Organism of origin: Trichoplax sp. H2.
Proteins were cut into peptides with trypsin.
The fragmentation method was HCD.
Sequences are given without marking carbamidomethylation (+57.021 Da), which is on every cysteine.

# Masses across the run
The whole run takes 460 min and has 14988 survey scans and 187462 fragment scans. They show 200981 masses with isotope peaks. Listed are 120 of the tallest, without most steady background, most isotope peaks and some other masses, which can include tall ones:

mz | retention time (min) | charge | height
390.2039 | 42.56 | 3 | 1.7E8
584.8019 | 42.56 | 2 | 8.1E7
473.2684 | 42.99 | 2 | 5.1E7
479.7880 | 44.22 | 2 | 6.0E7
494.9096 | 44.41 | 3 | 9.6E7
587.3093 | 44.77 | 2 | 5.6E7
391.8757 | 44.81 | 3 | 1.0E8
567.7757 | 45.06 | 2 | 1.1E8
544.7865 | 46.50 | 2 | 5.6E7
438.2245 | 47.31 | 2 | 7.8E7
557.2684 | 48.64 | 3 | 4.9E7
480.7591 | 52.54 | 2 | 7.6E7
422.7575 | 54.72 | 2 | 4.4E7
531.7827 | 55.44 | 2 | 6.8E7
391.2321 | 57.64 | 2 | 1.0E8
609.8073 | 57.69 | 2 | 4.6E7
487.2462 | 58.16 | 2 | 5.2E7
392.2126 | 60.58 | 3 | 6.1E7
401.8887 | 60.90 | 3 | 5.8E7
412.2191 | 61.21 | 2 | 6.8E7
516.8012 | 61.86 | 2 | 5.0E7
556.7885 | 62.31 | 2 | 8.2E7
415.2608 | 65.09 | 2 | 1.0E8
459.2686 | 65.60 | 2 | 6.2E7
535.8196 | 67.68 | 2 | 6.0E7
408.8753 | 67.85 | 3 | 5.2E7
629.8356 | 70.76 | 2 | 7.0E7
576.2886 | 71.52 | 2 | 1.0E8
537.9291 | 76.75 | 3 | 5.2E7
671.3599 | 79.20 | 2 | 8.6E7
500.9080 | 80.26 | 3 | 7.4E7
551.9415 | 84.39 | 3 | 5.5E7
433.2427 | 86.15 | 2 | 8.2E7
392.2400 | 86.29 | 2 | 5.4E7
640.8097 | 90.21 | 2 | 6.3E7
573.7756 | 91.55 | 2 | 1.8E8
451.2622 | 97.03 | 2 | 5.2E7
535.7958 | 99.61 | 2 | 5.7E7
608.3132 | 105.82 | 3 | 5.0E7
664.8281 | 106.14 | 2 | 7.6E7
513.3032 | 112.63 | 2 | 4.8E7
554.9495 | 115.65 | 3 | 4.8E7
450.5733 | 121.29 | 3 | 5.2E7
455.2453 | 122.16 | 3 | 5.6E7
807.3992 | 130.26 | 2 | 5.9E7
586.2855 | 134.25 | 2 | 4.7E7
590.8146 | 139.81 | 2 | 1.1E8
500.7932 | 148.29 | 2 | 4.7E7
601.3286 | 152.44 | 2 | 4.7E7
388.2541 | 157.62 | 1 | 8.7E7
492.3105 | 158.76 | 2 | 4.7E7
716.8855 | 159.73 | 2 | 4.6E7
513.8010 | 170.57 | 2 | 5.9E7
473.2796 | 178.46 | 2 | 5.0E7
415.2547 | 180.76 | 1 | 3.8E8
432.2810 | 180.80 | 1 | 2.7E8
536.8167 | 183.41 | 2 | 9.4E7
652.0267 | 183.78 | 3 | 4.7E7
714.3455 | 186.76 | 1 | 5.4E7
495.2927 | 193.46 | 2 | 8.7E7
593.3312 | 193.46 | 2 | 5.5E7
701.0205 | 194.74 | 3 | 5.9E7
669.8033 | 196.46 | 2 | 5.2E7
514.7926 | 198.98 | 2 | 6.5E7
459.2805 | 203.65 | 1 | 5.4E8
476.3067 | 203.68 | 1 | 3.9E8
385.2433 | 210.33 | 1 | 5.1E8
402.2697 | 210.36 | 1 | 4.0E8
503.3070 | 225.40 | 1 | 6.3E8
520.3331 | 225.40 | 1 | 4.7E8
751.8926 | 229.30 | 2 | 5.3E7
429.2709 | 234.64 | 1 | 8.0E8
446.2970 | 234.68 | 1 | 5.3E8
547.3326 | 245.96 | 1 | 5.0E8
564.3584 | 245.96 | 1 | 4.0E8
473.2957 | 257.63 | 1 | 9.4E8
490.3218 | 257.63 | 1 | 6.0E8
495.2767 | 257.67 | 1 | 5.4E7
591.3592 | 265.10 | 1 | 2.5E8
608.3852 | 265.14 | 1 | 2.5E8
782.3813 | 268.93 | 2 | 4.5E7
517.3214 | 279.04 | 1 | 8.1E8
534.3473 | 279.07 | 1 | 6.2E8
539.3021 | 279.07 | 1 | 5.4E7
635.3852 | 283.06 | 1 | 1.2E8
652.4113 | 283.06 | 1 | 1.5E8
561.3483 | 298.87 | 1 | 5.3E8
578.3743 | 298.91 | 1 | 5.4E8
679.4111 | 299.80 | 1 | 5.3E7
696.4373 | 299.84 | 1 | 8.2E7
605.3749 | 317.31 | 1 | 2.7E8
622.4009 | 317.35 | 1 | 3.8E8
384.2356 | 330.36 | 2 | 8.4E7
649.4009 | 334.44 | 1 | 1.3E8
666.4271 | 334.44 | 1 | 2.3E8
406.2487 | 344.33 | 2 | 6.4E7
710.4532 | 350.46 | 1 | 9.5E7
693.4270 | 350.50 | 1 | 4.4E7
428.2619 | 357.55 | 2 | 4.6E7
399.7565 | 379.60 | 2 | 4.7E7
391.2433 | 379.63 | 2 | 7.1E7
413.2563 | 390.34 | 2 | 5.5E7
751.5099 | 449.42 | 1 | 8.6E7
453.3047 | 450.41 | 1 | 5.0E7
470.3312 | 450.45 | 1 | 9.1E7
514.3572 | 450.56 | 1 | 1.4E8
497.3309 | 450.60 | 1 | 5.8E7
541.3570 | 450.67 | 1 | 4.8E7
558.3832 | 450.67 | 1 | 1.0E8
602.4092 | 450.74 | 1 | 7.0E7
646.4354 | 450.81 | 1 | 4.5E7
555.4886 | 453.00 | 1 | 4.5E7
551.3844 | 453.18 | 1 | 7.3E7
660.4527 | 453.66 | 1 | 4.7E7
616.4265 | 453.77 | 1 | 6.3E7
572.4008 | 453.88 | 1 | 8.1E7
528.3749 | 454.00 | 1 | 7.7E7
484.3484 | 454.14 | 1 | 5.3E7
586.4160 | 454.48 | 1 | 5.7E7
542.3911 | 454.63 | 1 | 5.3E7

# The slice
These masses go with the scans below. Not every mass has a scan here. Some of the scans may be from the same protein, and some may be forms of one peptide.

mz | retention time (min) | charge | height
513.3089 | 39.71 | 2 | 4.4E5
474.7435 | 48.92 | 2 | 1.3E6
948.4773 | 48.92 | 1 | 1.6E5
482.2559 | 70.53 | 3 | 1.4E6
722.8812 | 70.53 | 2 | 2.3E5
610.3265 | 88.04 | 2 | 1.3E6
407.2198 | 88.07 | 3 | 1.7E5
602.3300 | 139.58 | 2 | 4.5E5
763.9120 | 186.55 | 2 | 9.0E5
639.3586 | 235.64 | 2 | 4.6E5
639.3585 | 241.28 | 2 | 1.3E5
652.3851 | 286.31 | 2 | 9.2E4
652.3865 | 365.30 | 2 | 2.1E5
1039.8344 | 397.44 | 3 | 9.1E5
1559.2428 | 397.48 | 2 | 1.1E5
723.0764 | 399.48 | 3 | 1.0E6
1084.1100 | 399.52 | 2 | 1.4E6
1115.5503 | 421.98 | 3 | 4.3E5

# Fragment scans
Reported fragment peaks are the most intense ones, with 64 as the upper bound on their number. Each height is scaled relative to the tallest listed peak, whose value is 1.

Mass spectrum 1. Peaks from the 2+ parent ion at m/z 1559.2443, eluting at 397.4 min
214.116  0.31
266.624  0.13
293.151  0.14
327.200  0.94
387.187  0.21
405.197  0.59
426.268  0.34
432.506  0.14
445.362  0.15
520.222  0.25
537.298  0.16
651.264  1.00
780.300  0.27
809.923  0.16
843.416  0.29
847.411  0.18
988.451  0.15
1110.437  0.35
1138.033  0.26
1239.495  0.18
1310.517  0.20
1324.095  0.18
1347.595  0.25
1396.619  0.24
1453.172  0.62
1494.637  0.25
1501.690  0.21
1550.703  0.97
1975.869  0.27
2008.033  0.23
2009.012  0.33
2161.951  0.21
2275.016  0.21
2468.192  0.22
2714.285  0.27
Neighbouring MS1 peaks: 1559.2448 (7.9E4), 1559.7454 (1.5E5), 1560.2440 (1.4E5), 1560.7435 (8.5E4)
Interpreted peaks: b2 at 214.116, b3 at 327.200, y3-H2O at 387.187, y3 at 405.197, b4 at 426.268, y4 at 520.222, b6-NH3 at 537.298, y5 at 651.264, y6 at 780.300, b9 at 843.416, y17^2 at 988.451, y9 at 1110.437, y20^2 at 1138.033, y10 at 1239.495, y11 at 1310.517, y13 at 1494.637, precursor-NH3^2 at 1550.703, y17 at 1975.869, b20 at 2008.033, y19 at 2161.951, y20 at 2275.016
Candidates, best first: {"NVLVAGSSDIGEPIRDLAAECGLEMDEEK": "secure"}
Source protein: Dolichyl-diphosphooligosaccharide--protein glycosyltransferase 48 kDa subunit (TRIADDRAFT_37905, B3S0A3, Trichoplax adhaerens)

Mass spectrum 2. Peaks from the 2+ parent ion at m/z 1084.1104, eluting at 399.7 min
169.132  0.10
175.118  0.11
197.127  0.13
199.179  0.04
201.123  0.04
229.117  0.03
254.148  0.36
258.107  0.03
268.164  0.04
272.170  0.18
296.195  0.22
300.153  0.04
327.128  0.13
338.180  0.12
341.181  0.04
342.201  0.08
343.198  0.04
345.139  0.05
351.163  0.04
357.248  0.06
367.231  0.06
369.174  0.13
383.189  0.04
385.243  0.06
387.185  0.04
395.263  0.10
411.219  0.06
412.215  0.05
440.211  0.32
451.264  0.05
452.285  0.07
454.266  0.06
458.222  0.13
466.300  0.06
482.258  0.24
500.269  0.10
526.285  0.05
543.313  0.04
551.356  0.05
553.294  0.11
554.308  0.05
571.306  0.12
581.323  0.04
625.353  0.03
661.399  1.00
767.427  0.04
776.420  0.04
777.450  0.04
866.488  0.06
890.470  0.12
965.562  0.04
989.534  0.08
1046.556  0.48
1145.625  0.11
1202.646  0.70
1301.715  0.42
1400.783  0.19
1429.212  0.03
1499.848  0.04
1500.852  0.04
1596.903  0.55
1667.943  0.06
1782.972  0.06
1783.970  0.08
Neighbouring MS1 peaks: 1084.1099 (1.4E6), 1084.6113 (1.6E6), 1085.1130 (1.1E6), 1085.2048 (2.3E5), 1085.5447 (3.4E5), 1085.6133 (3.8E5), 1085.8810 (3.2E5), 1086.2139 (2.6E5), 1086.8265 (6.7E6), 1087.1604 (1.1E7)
Interpreted peaks: int. PV-CO at 169.132, y1 at 175.118, int. PV at 197.127, int. SL at 201.123, int. ID at 229.117, b3-H2O at 254.148, int. APV at 268.164, int. PVV at 296.195, int. IDA at 300.153, int. NDP at 327.128, y2 at 338.180, int. LID at 342.201, a4 at 357.248, b4-H2O at 367.231, int. DAPV at 383.189, b4 at 385.243, int. PVVV at 395.263, int. NDPL at 440.211, y3 at 451.264, int. PVVVG at 452.285, b5-H2O at 482.258, b5 at 500.269, a6 at 543.313, int. PVVVGV at 551.356, b6-H2O at 553.294, b6 at 571.306, y5 at 661.399, b8 at 767.427, y6 at 776.420, b9 at 866.488, y7 at 890.470, b10 at 965.562, y8 at 989.534, y9 at 1046.556, y10 at 1145.625, y11 at 1202.646, y12 at 1301.715, y13 at 1400.783, y14 at 1499.848, y14 M+1 at 1500.852, y15 at 1596.903, y16 at 1667.943, y17 at 1782.972, y17 M+1 at 1783.970
Candidates, best first: {"ASLIDAPVVVGVGVNDPLLYR": "secure"}
Source protein: Dolichyl-diphosphooligosaccharide--protein glycosyltransferase 48 kDa subunit (TRIADDRAFT_37905, B3S0A3, Trichoplax adhaerens)

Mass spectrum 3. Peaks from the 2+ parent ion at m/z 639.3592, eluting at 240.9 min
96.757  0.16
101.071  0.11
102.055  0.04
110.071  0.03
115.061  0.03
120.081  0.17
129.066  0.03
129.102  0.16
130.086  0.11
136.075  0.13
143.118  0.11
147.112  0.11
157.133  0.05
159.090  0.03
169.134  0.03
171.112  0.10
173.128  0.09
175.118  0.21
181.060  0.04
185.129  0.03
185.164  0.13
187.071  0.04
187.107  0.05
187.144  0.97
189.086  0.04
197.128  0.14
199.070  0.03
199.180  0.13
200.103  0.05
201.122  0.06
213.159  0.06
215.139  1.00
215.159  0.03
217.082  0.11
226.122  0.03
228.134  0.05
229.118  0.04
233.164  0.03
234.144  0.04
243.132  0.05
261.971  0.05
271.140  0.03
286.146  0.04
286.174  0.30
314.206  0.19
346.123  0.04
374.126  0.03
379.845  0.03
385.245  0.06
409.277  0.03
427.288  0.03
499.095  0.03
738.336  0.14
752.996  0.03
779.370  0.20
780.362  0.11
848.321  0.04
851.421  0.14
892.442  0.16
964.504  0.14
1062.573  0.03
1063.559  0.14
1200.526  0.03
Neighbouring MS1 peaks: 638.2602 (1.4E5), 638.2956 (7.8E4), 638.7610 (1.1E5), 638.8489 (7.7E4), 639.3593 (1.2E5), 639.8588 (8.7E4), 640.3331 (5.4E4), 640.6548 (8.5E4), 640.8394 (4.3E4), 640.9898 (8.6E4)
Interpreted peaks: F immonium at 120.081, y1-H2O at 129.102, y1-NH3 at 130.086, y1 at 147.112, int. LV-CO at 185.164, a2 at 187.144, b2-H2O at 197.128, int. LD-CO at 201.122, int. LV at 213.159, b2 at 215.139, int. LD at 229.118, b3 at 314.206, b4-H2O at 409.277, b4 at 427.288, y6 at 738.336, y7 at 851.421, y8 at 964.504, y9 at 1063.559
Candidates, best first: {"TLVLLDNFNTK": "secure"}
Source protein: Dolichyl-diphosphooligosaccharide--protein glycosyltransferase 48 kDa subunit (TRIADDRAFT_37905, B3S0A3, Trichoplax adhaerens)

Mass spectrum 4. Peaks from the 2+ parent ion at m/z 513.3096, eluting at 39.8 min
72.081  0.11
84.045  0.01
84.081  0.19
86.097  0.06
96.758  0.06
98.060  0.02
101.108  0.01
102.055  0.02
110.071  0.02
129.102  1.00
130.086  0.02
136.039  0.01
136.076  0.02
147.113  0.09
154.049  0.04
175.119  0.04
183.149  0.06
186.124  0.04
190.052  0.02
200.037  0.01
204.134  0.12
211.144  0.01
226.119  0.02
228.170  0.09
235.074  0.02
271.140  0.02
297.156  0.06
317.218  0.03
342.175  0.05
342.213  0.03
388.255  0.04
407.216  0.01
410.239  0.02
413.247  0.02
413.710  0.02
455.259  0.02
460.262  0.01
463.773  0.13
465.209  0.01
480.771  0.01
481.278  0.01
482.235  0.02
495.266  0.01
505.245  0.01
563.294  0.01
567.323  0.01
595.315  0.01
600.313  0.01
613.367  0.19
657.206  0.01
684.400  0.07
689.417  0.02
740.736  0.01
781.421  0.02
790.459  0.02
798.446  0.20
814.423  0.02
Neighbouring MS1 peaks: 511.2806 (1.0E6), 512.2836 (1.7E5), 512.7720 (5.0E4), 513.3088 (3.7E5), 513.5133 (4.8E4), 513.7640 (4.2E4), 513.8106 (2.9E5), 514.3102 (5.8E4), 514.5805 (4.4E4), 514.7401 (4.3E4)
Interpreted peaks: V immonium at 72.081, Q-NH3 immonium at 84.045, K-NH3 immonium at 84.081, L/I immonium at 86.097, K immonium at 101.108, y1-H2O at 129.102, y1-NH3 at 130.086, y1 at 147.113, y2-H2O at 186.124, y2 at 204.134, b2-NH3 at 211.144, b2 at 228.170, int. APQ at 297.156, y3 at 317.218, b3 at 342.213, y4 at 388.255, int. PQAI at 410.239, b4 at 413.247, y9-NH3^2 at 455.259, y9^2 at 463.773, y6 at 613.367, y7 at 684.400, y8-NH3 at 781.421, y8 at 798.446
Candidates, best first: {"VKNAPQAIGK": "secure"}
Source protein: Dolichyl-diphosphooligosaccharide--protein glycosyltransferase 48 kDa subunit (TRIADDRAFT_37905, B3S0A3, Trichoplax adhaerens)

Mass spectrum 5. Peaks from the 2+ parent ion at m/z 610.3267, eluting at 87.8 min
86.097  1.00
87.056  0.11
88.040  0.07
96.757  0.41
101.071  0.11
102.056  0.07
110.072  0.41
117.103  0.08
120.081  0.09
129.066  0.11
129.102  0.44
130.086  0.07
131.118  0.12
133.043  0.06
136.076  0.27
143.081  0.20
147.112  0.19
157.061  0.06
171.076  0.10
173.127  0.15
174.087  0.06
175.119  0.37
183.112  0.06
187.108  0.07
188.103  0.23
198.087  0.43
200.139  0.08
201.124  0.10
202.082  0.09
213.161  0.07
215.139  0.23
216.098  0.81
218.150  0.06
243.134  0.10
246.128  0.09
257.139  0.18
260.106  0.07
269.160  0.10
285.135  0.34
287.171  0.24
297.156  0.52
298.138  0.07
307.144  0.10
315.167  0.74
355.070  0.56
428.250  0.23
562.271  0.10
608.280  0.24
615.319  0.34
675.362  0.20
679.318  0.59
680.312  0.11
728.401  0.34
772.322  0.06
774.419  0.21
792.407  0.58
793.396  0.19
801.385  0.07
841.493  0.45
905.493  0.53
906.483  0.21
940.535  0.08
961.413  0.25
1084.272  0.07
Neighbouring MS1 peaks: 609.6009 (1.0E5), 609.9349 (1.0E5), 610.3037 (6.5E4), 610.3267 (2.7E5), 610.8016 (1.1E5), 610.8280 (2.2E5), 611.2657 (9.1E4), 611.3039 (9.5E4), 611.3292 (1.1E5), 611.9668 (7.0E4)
Interpreted peaks: L/I immonium at 86.097, a1 at 87.056, Q immonium at 101.071, int. TV-CO at 173.127, y1 at 175.119, int. TV-H2O at 183.112, a2 at 188.103, b2-H2O at 198.087, int. TV at 201.124, int. VL at 213.161, b2 at 216.098, a3 at 287.171, b3-H2O at 297.156, b3-NH3 at 298.138, b3 at 315.167, b4 at 428.250, y5 at 608.280, y6-CH4SO at 615.319, y6 at 679.318, y7-CH4SO at 728.401, y7 at 792.407, y8-CH4SO at 841.493, y8 at 905.493
Candidates, best first: {"NTVLIASM(+15.99)QAR": "secure"}
Source protein: Dolichyl-diphosphooligosaccharide--protein glycosyltransferase 48 kDa subunit (TRIADDRAFT_37905, B3S0A3, Trichoplax adhaerens)

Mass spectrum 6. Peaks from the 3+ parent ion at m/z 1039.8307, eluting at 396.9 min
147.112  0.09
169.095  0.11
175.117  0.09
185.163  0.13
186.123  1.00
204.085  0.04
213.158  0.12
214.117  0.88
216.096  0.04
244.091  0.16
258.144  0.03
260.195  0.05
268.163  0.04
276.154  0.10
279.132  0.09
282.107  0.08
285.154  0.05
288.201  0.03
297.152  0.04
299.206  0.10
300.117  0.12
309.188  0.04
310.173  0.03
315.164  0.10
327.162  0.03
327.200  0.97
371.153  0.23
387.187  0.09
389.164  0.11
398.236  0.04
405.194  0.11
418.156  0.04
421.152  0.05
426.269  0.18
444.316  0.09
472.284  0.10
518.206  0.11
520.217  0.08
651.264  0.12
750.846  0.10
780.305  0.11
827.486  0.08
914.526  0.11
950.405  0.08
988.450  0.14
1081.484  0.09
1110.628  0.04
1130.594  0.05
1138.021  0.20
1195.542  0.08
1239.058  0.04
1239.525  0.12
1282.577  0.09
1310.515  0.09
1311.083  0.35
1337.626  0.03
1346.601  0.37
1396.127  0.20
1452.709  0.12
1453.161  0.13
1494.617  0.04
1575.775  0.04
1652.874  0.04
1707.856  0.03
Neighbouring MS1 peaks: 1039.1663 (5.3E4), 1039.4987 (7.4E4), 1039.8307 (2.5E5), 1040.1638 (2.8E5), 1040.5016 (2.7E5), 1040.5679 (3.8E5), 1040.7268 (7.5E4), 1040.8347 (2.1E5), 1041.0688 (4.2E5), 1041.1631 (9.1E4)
Same neutral mass as scan 1, in a different charge state and at about the same time. The peaks in common include scan 1's y3, y4, y5, y6, y11, y13, y17^2 and y20^2.
Interpreted peaks: y1 at 147.112, int. VL-CO at 185.163, a2 at 186.123, int. VL at 213.158, b2 at 214.117, int. AGS at 216.096, y2-H2O at 258.144, y2 at 276.154, a3 at 299.206, b3-H2O at 309.188, b3-NH3 at 310.173, int. VAGS at 315.164, b3 at 327.200, y3-H2O at 387.187, y3 at 405.194, b4 at 426.269, y4 at 520.217, y5 at 651.264, y6 at 780.305, y8 at 950.405, y17^2 at 988.450, y19^2 at 1081.484, y20^2 at 1138.021, y21^2 at 1195.542, y22^2 at 1239.058, y23^2 at 1282.577, y11 at 1310.515, y24^2 at 1311.083, y25^2 at 1346.601, y26^2 at 1396.127, y13 at 1494.617
Candidates, best first: {"NVLVAGSSDIGEPIRDLAAECGLEMDEEK": "secure"}
Source protein: Dolichyl-diphosphooligosaccharide--protein glycosyltransferase 48 kDa subunit (TRIADDRAFT_37905, B3S0A3, Trichoplax adhaerens)

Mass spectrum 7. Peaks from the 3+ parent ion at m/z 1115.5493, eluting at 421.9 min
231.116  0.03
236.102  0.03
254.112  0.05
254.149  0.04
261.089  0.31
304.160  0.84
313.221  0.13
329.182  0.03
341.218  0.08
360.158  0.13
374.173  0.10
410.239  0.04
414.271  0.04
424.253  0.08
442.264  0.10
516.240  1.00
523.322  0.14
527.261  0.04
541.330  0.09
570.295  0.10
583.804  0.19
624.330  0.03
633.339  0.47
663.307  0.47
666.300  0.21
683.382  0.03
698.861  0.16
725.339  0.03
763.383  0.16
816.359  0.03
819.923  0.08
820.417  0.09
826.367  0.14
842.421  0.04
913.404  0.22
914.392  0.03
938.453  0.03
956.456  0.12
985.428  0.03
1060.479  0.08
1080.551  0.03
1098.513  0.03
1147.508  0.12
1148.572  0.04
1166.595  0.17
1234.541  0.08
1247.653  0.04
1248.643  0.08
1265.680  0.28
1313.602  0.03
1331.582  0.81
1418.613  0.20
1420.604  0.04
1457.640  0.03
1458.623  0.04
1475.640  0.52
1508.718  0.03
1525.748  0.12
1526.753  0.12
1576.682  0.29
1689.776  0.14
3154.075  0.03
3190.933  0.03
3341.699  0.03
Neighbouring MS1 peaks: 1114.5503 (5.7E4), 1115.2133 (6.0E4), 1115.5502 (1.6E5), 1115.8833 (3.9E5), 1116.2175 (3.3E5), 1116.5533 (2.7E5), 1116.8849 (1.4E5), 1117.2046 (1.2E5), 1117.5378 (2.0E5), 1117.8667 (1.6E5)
Interpreted peaks: y2 at 304.160, a4 at 313.221, b4 at 341.218, a5 at 414.271, b5-H2O at 424.253, b5 at 442.264, y4 at 516.240, b6-H2O at 523.322, b6 at 541.330, y5 at 663.307, y11^2 at 666.300, y6 at 826.367, b9 at 842.421, y7 at 913.404, b10-H2O at 938.453, b10 at 956.456, y8 at 1060.479, y9 at 1147.508, b12-H2O at 1148.572, b12 at 1166.595, y10 at 1234.541, b13-H2O at 1247.653, b13-NH3 at 1248.643, b13 at 1265.680, y11 at 1331.582, y12 at 1418.613, y13-H2O at 1457.640, y13-NH3 at 1458.623, y13 at 1475.640, y14 at 1576.682, y15 at 1689.776
Candidates, best first: {"GIGLTVDADNPLVM(+15.99)EILTGSPSSFSYFPDER picked at isotope +1": "probable"}
Source protein: Dolichyl-diphosphooligosaccharide--protein glycosyltransferase 48 kDa subunit (TRIADDRAFT_37905, B3S0A3, Trichoplax adhaerens)

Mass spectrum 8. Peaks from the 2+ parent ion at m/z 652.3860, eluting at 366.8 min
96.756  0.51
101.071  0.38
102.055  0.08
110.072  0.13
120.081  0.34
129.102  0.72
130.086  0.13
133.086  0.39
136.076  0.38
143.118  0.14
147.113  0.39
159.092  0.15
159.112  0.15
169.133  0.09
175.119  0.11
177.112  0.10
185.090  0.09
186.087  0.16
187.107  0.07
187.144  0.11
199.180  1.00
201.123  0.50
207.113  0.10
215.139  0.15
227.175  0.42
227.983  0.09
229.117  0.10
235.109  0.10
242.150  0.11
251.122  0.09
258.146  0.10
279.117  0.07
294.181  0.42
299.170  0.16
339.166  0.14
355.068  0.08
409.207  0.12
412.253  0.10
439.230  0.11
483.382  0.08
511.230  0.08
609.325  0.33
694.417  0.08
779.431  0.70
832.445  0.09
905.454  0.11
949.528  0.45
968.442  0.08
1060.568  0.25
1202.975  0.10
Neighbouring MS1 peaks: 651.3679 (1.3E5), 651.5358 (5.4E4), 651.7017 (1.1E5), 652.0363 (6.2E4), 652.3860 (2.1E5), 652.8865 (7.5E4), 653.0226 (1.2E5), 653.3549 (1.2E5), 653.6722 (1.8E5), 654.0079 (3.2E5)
Interpreted peaks: Q immonium at 101.071, F immonium at 120.081, y1-H2O at 129.102, y1-NH3 at 130.086, y1 at 147.113, int. QG at 186.087, a2 at 199.180, int. LS at 201.123, b2 at 227.175, int. LD at 229.117, int. LQ at 242.150, int. GLS at 258.146, y2 at 294.181, int. LQG at 299.170, y3 at 409.207, b4 at 412.253, y5 at 609.325, y7 at 779.431, y9 at 949.528, y10-NH3 at 1060.568
Candidates, best first: {"ILQGIGLSLDFK": "secure"}
Source protein: Dolichyl-diphosphooligosaccharide--protein glycosyltransferase 48 kDa subunit (TRIADDRAFT_37905, B3S0A3, Trichoplax adhaerens)

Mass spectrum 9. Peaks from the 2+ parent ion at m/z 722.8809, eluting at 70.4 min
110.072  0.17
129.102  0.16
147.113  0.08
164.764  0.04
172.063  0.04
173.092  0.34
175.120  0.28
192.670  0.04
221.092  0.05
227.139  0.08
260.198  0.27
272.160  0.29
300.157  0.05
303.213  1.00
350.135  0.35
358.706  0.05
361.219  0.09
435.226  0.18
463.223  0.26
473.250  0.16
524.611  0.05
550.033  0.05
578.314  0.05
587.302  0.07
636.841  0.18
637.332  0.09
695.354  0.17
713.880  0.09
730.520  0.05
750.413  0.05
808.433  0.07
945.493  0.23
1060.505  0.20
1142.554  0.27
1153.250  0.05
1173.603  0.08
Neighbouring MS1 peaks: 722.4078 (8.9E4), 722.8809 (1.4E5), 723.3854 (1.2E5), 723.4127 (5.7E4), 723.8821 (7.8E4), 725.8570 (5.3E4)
Interpreted peaks: H immonium at 110.072, b2 at 173.092, y1 at 175.120, b3 at 272.160, y2 at 303.213, y7^2 at 473.250, y9^2 at 587.302, y10^2 at 636.841, b6 at 637.332, y5 at 695.354, precursor-H2O^2 at 713.880, b7 at 750.413, y6 at 808.433, y7 at 945.493, y8 at 1060.505, b10 at 1142.554, y9 at 1173.603
Candidates, best first: {"TAVIDHINYDKR": "secure"}
Source protein: Dolichyl-diphosphooligosaccharide--protein glycosyltransferase 48 kDa subunit (TRIADDRAFT_37905, B3S0A3, Trichoplax adhaerens)

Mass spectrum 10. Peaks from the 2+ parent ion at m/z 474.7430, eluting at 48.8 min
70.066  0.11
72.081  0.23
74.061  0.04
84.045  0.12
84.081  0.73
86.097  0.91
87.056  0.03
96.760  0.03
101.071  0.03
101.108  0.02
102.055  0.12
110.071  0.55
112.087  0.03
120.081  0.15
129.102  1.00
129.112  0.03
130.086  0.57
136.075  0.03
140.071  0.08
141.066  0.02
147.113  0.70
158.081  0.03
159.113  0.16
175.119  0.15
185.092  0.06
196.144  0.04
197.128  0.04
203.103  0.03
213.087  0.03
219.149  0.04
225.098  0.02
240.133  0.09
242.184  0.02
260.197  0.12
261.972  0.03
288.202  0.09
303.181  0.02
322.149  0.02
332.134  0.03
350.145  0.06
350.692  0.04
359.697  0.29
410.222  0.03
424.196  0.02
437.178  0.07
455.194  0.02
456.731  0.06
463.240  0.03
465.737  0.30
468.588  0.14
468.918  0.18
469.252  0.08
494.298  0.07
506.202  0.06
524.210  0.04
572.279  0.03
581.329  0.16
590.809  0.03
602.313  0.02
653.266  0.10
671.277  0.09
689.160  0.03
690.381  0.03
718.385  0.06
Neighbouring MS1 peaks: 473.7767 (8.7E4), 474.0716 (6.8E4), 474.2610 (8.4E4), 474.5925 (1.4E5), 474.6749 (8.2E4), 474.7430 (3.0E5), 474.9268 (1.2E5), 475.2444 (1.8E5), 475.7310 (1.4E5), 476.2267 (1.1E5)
Interpreted peaks: T immonium at 74.061, E-H2O immonium at 84.045, K-NH3 immonium at 84.081, L/I immonium at 86.097, K immonium at 101.108, a1 at 102.055, H immonium at 110.071, F immonium at 120.081, y1-H2O at 129.102, y1-NH3 at 130.086, y1 at 147.113, a2 at 203.103, b2-H2O at 213.087, int. HS at 225.098, y2-H2O at 242.184, y2 at 260.197, b3-H2O at 350.145, y6-H2O^2 at 350.692, y6^2 at 359.697, y7^2 at 410.222, b4-H2O at 437.178, precursor-H2O^2 at 465.737, y4 at 494.298, b5-H2O at 524.210, y5 at 581.329, b6-H2O at 671.277, y6 at 718.385
Candidates, best first: {"ETHSSFLK": "probable"}
Source protein: Dolichyl-diphosphooligosaccharide--protein glycosyltransferase 48 kDa subunit (TRIADDRAFT_37905, B3S0A3, Trichoplax adhaerens)

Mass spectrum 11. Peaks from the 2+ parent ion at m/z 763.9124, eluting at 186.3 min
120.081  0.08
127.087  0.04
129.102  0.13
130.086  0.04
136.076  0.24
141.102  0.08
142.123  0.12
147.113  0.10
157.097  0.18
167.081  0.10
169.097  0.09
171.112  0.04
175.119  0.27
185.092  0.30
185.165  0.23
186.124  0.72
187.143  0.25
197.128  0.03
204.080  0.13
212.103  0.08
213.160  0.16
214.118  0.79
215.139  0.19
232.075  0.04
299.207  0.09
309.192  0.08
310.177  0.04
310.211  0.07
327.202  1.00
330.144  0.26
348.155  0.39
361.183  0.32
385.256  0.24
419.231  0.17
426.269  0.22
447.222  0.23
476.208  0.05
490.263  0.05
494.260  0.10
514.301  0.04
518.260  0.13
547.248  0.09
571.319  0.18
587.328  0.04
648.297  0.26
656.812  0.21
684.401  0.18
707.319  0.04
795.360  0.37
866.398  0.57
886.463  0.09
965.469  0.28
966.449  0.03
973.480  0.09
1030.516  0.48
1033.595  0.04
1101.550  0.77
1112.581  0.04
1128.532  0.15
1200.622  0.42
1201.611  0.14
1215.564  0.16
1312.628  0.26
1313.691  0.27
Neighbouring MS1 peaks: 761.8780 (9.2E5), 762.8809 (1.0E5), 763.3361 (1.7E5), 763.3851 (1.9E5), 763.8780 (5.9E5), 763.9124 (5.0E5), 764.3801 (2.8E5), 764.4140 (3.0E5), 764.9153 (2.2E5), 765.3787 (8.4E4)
Relative to scan 6, the neutral mass is about 1590.66 Da lighter. Shared peaks include scan 6's b2, b3 and b4.
Interpreted peaks: int. VA at 171.112, y1 at 175.119, int. VL-CO at 185.165, a2 at 186.124, int. VL at 213.160, b2 at 214.118, a3 at 299.207, b3-H2O at 309.192, b3-NH3 at 310.177, b3 at 327.202, y3 at 385.256, b4 at 426.269, y4 at 514.301, y5 at 571.319, y6 at 684.401, y8 at 886.463, y10 at 1030.516, y11 at 1101.550, y12 at 1200.622
Candidates, best first: {"NVLVAGSSDIGEPIR": "secure"}
Source protein: Dolichyl-diphosphooligosaccharide--protein glycosyltransferase 48 kDa subunit (TRIADDRAFT_37905, B3S0A3, Trichoplax adhaerens)
Another precursor seems to contribute: ITPSYVAFTADGER/2 at m/z 763.88, with b2 at 215.139, y3 at 361.183, y4 at 476.208, y5 at 547.248, y6 at 648.297, y7 at 795.360, y8 at 866.398, y9 at 965.469, y10 at 1128.532, y11 at 1215.564

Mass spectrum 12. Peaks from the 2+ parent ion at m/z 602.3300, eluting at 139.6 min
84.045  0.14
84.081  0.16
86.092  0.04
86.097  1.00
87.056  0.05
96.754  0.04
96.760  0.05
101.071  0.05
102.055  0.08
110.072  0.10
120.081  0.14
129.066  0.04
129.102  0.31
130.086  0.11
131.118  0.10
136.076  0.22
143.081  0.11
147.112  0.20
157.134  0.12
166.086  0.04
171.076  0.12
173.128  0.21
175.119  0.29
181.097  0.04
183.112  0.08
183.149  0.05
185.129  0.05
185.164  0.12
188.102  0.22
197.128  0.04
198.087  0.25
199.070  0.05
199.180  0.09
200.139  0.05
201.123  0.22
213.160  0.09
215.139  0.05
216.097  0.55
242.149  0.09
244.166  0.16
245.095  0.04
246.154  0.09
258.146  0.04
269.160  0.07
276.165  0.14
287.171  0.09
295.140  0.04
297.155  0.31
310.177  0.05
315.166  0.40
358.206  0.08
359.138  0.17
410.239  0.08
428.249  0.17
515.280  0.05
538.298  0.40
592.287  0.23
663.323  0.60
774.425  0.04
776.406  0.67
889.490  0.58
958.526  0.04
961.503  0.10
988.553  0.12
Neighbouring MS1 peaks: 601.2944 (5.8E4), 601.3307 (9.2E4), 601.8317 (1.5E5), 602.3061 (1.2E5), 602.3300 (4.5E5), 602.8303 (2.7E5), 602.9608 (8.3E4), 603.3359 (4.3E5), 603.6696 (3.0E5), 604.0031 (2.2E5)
Compared with scan 5, the neutral mass is about 15.99 Da lighter. Recurring here: that scan's b2, b3, b4 and y1. Shifted by that mass: scan 5's y5 to 592.287, y6 to 663.323, y7 to 776.406, y8 to 889.490.
Interpreted peaks: Q-NH3 immonium at 84.045, L/I immonium at 86.097, a1 at 87.056, Q immonium at 101.071, int. IA-CO at 157.134, int. TV-CO at 173.128, y1 at 175.119, int. TV-H2O at 183.112, int. IA at 185.129, int. VL-CO at 185.164, a2 at 188.102, b2-H2O at 198.087, b2-NH3 at 199.070, int. TV at 201.123, int. VL at 213.160, b2 at 216.097, y2 at 246.154, a3 at 287.171, b3-H2O at 297.155, b3 at 315.166, b4-H2O at 410.239, b4 at 428.249, y5 at 592.287, y6 at 663.323, y7 at 776.406, y8 at 889.490, y9 at 988.553
Candidates, best first: {"NTVLIASMQAR": "secure"}
Source protein: Dolichyl-diphosphooligosaccharide--protein glycosyltransferase 48 kDa subunit (TRIADDRAFT_37905, B3S0A3, Trichoplax adhaerens)

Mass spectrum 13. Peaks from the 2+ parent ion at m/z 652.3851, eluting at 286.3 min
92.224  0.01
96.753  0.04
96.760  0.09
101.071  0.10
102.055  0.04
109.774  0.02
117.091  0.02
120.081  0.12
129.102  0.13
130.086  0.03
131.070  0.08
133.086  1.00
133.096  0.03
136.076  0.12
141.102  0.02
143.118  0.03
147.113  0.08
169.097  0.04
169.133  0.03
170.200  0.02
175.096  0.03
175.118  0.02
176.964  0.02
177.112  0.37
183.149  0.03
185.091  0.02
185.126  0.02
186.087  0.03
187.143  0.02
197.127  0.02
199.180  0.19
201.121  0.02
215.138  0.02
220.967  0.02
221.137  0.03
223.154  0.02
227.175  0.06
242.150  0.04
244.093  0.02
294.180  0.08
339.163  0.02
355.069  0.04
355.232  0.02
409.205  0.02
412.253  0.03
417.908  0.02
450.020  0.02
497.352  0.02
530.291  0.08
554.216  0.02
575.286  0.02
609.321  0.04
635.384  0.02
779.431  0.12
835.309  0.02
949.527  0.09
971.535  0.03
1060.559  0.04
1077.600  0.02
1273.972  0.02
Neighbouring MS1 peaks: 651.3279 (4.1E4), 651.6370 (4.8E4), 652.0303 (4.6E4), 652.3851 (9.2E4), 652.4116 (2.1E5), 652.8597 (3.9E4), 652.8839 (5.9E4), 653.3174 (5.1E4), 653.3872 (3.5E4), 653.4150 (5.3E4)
The same precursor as scan 8, but 80 min earlier. Recurring here: scan 8's b2, b4, y1, y2, y3, y5, y7 and y9.
Interpreted peaks: Q immonium at 101.071, F immonium at 120.081, y1-H2O at 129.102, y1-NH3 at 130.086, y1 at 147.113, a2 at 199.180, b2 at 227.175, y2 at 294.180, b3 at 355.232, y3 at 409.205, b4 at 412.253, y10-H2O^2 at 530.291, y5 at 609.321, y7 at 779.431, y9 at 949.527, y10-NH3 at 1060.559, y10 at 1077.600
Candidates, best first: {"ILQGIGLSLDFK": "secure"}
Source protein: Dolichyl-diphosphooligosaccharide--protein glycosyltransferase 48 kDa subunit (TRIADDRAFT_37905, B3S0A3, Trichoplax adhaerens)

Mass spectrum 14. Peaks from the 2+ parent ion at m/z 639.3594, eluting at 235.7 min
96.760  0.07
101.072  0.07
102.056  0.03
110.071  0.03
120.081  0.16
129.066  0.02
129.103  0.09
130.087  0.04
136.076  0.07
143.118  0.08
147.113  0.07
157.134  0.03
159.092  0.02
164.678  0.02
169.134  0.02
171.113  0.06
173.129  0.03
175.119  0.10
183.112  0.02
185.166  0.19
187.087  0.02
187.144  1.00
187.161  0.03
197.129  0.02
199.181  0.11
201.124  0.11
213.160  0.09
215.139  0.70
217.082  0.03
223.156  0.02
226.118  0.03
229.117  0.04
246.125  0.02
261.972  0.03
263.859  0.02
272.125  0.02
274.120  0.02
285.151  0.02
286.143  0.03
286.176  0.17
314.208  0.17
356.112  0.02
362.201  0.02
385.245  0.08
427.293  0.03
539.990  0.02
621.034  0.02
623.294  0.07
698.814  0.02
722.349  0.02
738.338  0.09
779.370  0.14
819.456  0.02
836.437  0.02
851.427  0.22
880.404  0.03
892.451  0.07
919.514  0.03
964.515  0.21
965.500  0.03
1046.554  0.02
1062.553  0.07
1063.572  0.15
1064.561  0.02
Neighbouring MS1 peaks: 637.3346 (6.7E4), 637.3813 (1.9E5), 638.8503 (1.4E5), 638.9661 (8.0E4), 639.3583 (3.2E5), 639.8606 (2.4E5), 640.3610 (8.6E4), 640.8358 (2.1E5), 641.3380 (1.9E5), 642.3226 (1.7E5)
The same precursor as scan 3, but 5 min earlier. Recurring here: scan 3's b2, b3, b4, y1, y6, y7, y8 and y9.
Interpreted peaks: F immonium at 120.081, y1-H2O at 129.103, y1-NH3 at 130.087, y1 at 147.113, int. LV-CO at 185.166, a2 at 187.144, b2-H2O at 197.129, int. LD-CO at 201.124, int. LV at 213.160, b2 at 215.139, int. LD at 229.117, b3 at 314.208, y3 at 362.201, b4 at 427.293, y6 at 738.338, y7 at 851.427, y8 at 964.515, y9-NH3 at 1046.554, y9 at 1063.572
Candidates, best first: {"TLVLLDNFNTK": "secure"}
Source protein: Dolichyl-diphosphooligosaccharide--protein glycosyltransferase 48 kDa subunit (TRIADDRAFT_37905, B3S0A3, Trichoplax adhaerens)

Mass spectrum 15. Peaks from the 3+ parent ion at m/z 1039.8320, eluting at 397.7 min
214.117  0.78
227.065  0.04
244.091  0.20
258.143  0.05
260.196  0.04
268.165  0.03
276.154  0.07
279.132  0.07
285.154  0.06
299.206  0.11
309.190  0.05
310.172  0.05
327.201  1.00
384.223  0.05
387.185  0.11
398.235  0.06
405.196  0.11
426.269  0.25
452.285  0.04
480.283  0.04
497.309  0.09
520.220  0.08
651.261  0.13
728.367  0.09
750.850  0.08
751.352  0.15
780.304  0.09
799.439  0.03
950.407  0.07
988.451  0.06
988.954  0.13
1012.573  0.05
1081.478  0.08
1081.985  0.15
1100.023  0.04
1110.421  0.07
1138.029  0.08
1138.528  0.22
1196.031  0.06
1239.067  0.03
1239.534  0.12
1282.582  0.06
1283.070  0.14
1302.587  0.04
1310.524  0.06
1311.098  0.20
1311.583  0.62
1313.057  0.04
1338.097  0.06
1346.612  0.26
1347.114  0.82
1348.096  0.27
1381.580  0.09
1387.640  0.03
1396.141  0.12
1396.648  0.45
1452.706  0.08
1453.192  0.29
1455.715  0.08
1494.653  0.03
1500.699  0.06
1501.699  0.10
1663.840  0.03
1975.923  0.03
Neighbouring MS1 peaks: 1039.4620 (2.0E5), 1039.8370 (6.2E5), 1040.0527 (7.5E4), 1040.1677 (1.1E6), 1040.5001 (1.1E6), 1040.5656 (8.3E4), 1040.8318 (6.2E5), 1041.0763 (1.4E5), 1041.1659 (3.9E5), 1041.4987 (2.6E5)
The same neutral mass as scan 1, in a different charge state and at about the same time. Shared peaks include that scan's y3, y4, y5, y6, y11, y13, y17^2 and y20^2.
Interpreted peaks: b2 at 214.117, y2-H2O at 258.143, y2 at 276.154, a3 at 299.206, b3-H2O at 309.190, b3-NH3 at 310.172, b3 at 327.201, y3-H2O at 387.185, y3 at 405.196, b4 at 426.269, b5-NH3 at 480.283, b5 at 497.309, y4 at 520.220, y5 at 651.261, y6 at 780.304, y8 at 950.407, y17^2 at 988.451, y17^2 M+1 at 988.954, y19^2 at 1081.478, y19^2 M+1 at 1081.985, y20^2 at 1138.029, y22^2 at 1239.067, y23^2 at 1282.582, y24-NH3^2 at 1302.587, y11 at 1310.524, y24^2 at 1311.098, y25-NH3^2 at 1338.097, y25^2 at 1346.612, y25^2 M+1 at 1347.114, y12 at 1381.580, y26-NH3^2 at 1387.640, y26^2 at 1396.141, y27^2 at 1452.706, y13 at 1494.653, y17 at 1975.923
Candidates, best first: {"NVLVAGSSDIGEPIRDLAAECGLEMDEEK": "secure"}
Source protein: Dolichyl-diphosphooligosaccharide--protein glycosyltransferase 48 kDa subunit (TRIADDRAFT_37905, B3S0A3, Trichoplax adhaerens)

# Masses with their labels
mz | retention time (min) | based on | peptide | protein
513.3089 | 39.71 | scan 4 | VKNAPQAIGK | Dolichyl-diphosphooligosaccharide--protein glycosyltransferase 48 kDa subunit (B3S0A3)
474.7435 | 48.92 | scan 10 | ETHSSFLK | Dolichyl-diphosphooligosaccharide--protein glycosyltransferase 48 kDa subunit (B3S0A3)
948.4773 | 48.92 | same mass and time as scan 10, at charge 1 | ETHSSFLK | Dolichyl-diphosphooligosaccharide--protein glycosyltransferase 48 kDa subunit (B3S0A3)
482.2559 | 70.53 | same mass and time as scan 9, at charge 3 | TAVIDHINYDKR | Dolichyl-diphosphooligosaccharide--protein glycosyltransferase 48 kDa subunit (B3S0A3)
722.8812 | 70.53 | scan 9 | TAVIDHINYDKR | Dolichyl-diphosphooligosaccharide--protein glycosyltransferase 48 kDa subunit (B3S0A3)
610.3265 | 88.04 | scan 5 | NTVLIASM(+15.99)QAR | Dolichyl-diphosphooligosaccharide--protein glycosyltransferase 48 kDa subunit (B3S0A3)
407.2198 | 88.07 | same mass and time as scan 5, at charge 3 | NTVLIASM(+15.99)QAR | Dolichyl-diphosphooligosaccharide--protein glycosyltransferase 48 kDa subunit (B3S0A3)
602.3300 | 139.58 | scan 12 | NTVLIASMQAR | Dolichyl-diphosphooligosaccharide--protein glycosyltransferase 48 kDa subunit (B3S0A3)
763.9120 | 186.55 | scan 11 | NVLVAGSSDIGEPIR | Dolichyl-diphosphooligosaccharide--protein glycosyltransferase 48 kDa subunit (B3S0A3)
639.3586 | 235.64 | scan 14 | TLVLLDNFNTK | Dolichyl-diphosphooligosaccharide--protein glycosyltransferase 48 kDa subunit (B3S0A3)
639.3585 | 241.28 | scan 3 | TLVLLDNFNTK | Dolichyl-diphosphooligosaccharide--protein glycosyltransferase 48 kDa subunit (B3S0A3)
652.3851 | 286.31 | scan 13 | ILQGIGLSLDFK | Dolichyl-diphosphooligosaccharide--protein glycosyltransferase 48 kDa subunit (B3S0A3)
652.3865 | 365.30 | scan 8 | ILQGIGLSLDFK | Dolichyl-diphosphooligosaccharide--protein glycosyltransferase 48 kDa subunit (B3S0A3)
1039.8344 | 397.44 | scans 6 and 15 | NVLVAGSSDIGEPIRDLAAECGLEMDEEK | Dolichyl-diphosphooligosaccharide--protein glycosyltransferase 48 kDa subunit (B3S0A3)
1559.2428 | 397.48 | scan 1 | NVLVAGSSDIGEPIRDLAAECGLEMDEEK | Dolichyl-diphosphooligosaccharide--protein glycosyltransferase 48 kDa subunit (B3S0A3)
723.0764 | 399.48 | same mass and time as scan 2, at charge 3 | ASLIDAPVVVGVGVNDPLLYR | Dolichyl-diphosphooligosaccharide--protein glycosyltransferase 48 kDa subunit (B3S0A3)
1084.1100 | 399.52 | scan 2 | ASLIDAPVVVGVGVNDPLLYR | Dolichyl-diphosphooligosaccharide--protein glycosyltransferase 48 kDa subunit (B3S0A3)
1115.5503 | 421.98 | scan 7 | GIGLTVDADNPLVM(+15.99)EILTGSPSSFSYFPDER picked at isotope +1 | Dolichyl-diphosphooligosaccharide--protein glycosyltransferase 48 kDa subunit (B3S0A3)

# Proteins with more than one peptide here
- Scans 1, 2, 3, 4, 5, 6, 7, 8, 9, 10, 11, 12, 13, 14 and 15: 10 peptides of Dolichyl-diphosphooligosaccharide--protein glycosyltransferase 48 kDa subunit (TRIADDRAFT_37905, B3S0A3, Trichoplax adhaerens). These scans cover residues 31-61, 109-149 and 163-235 of its 445 residues.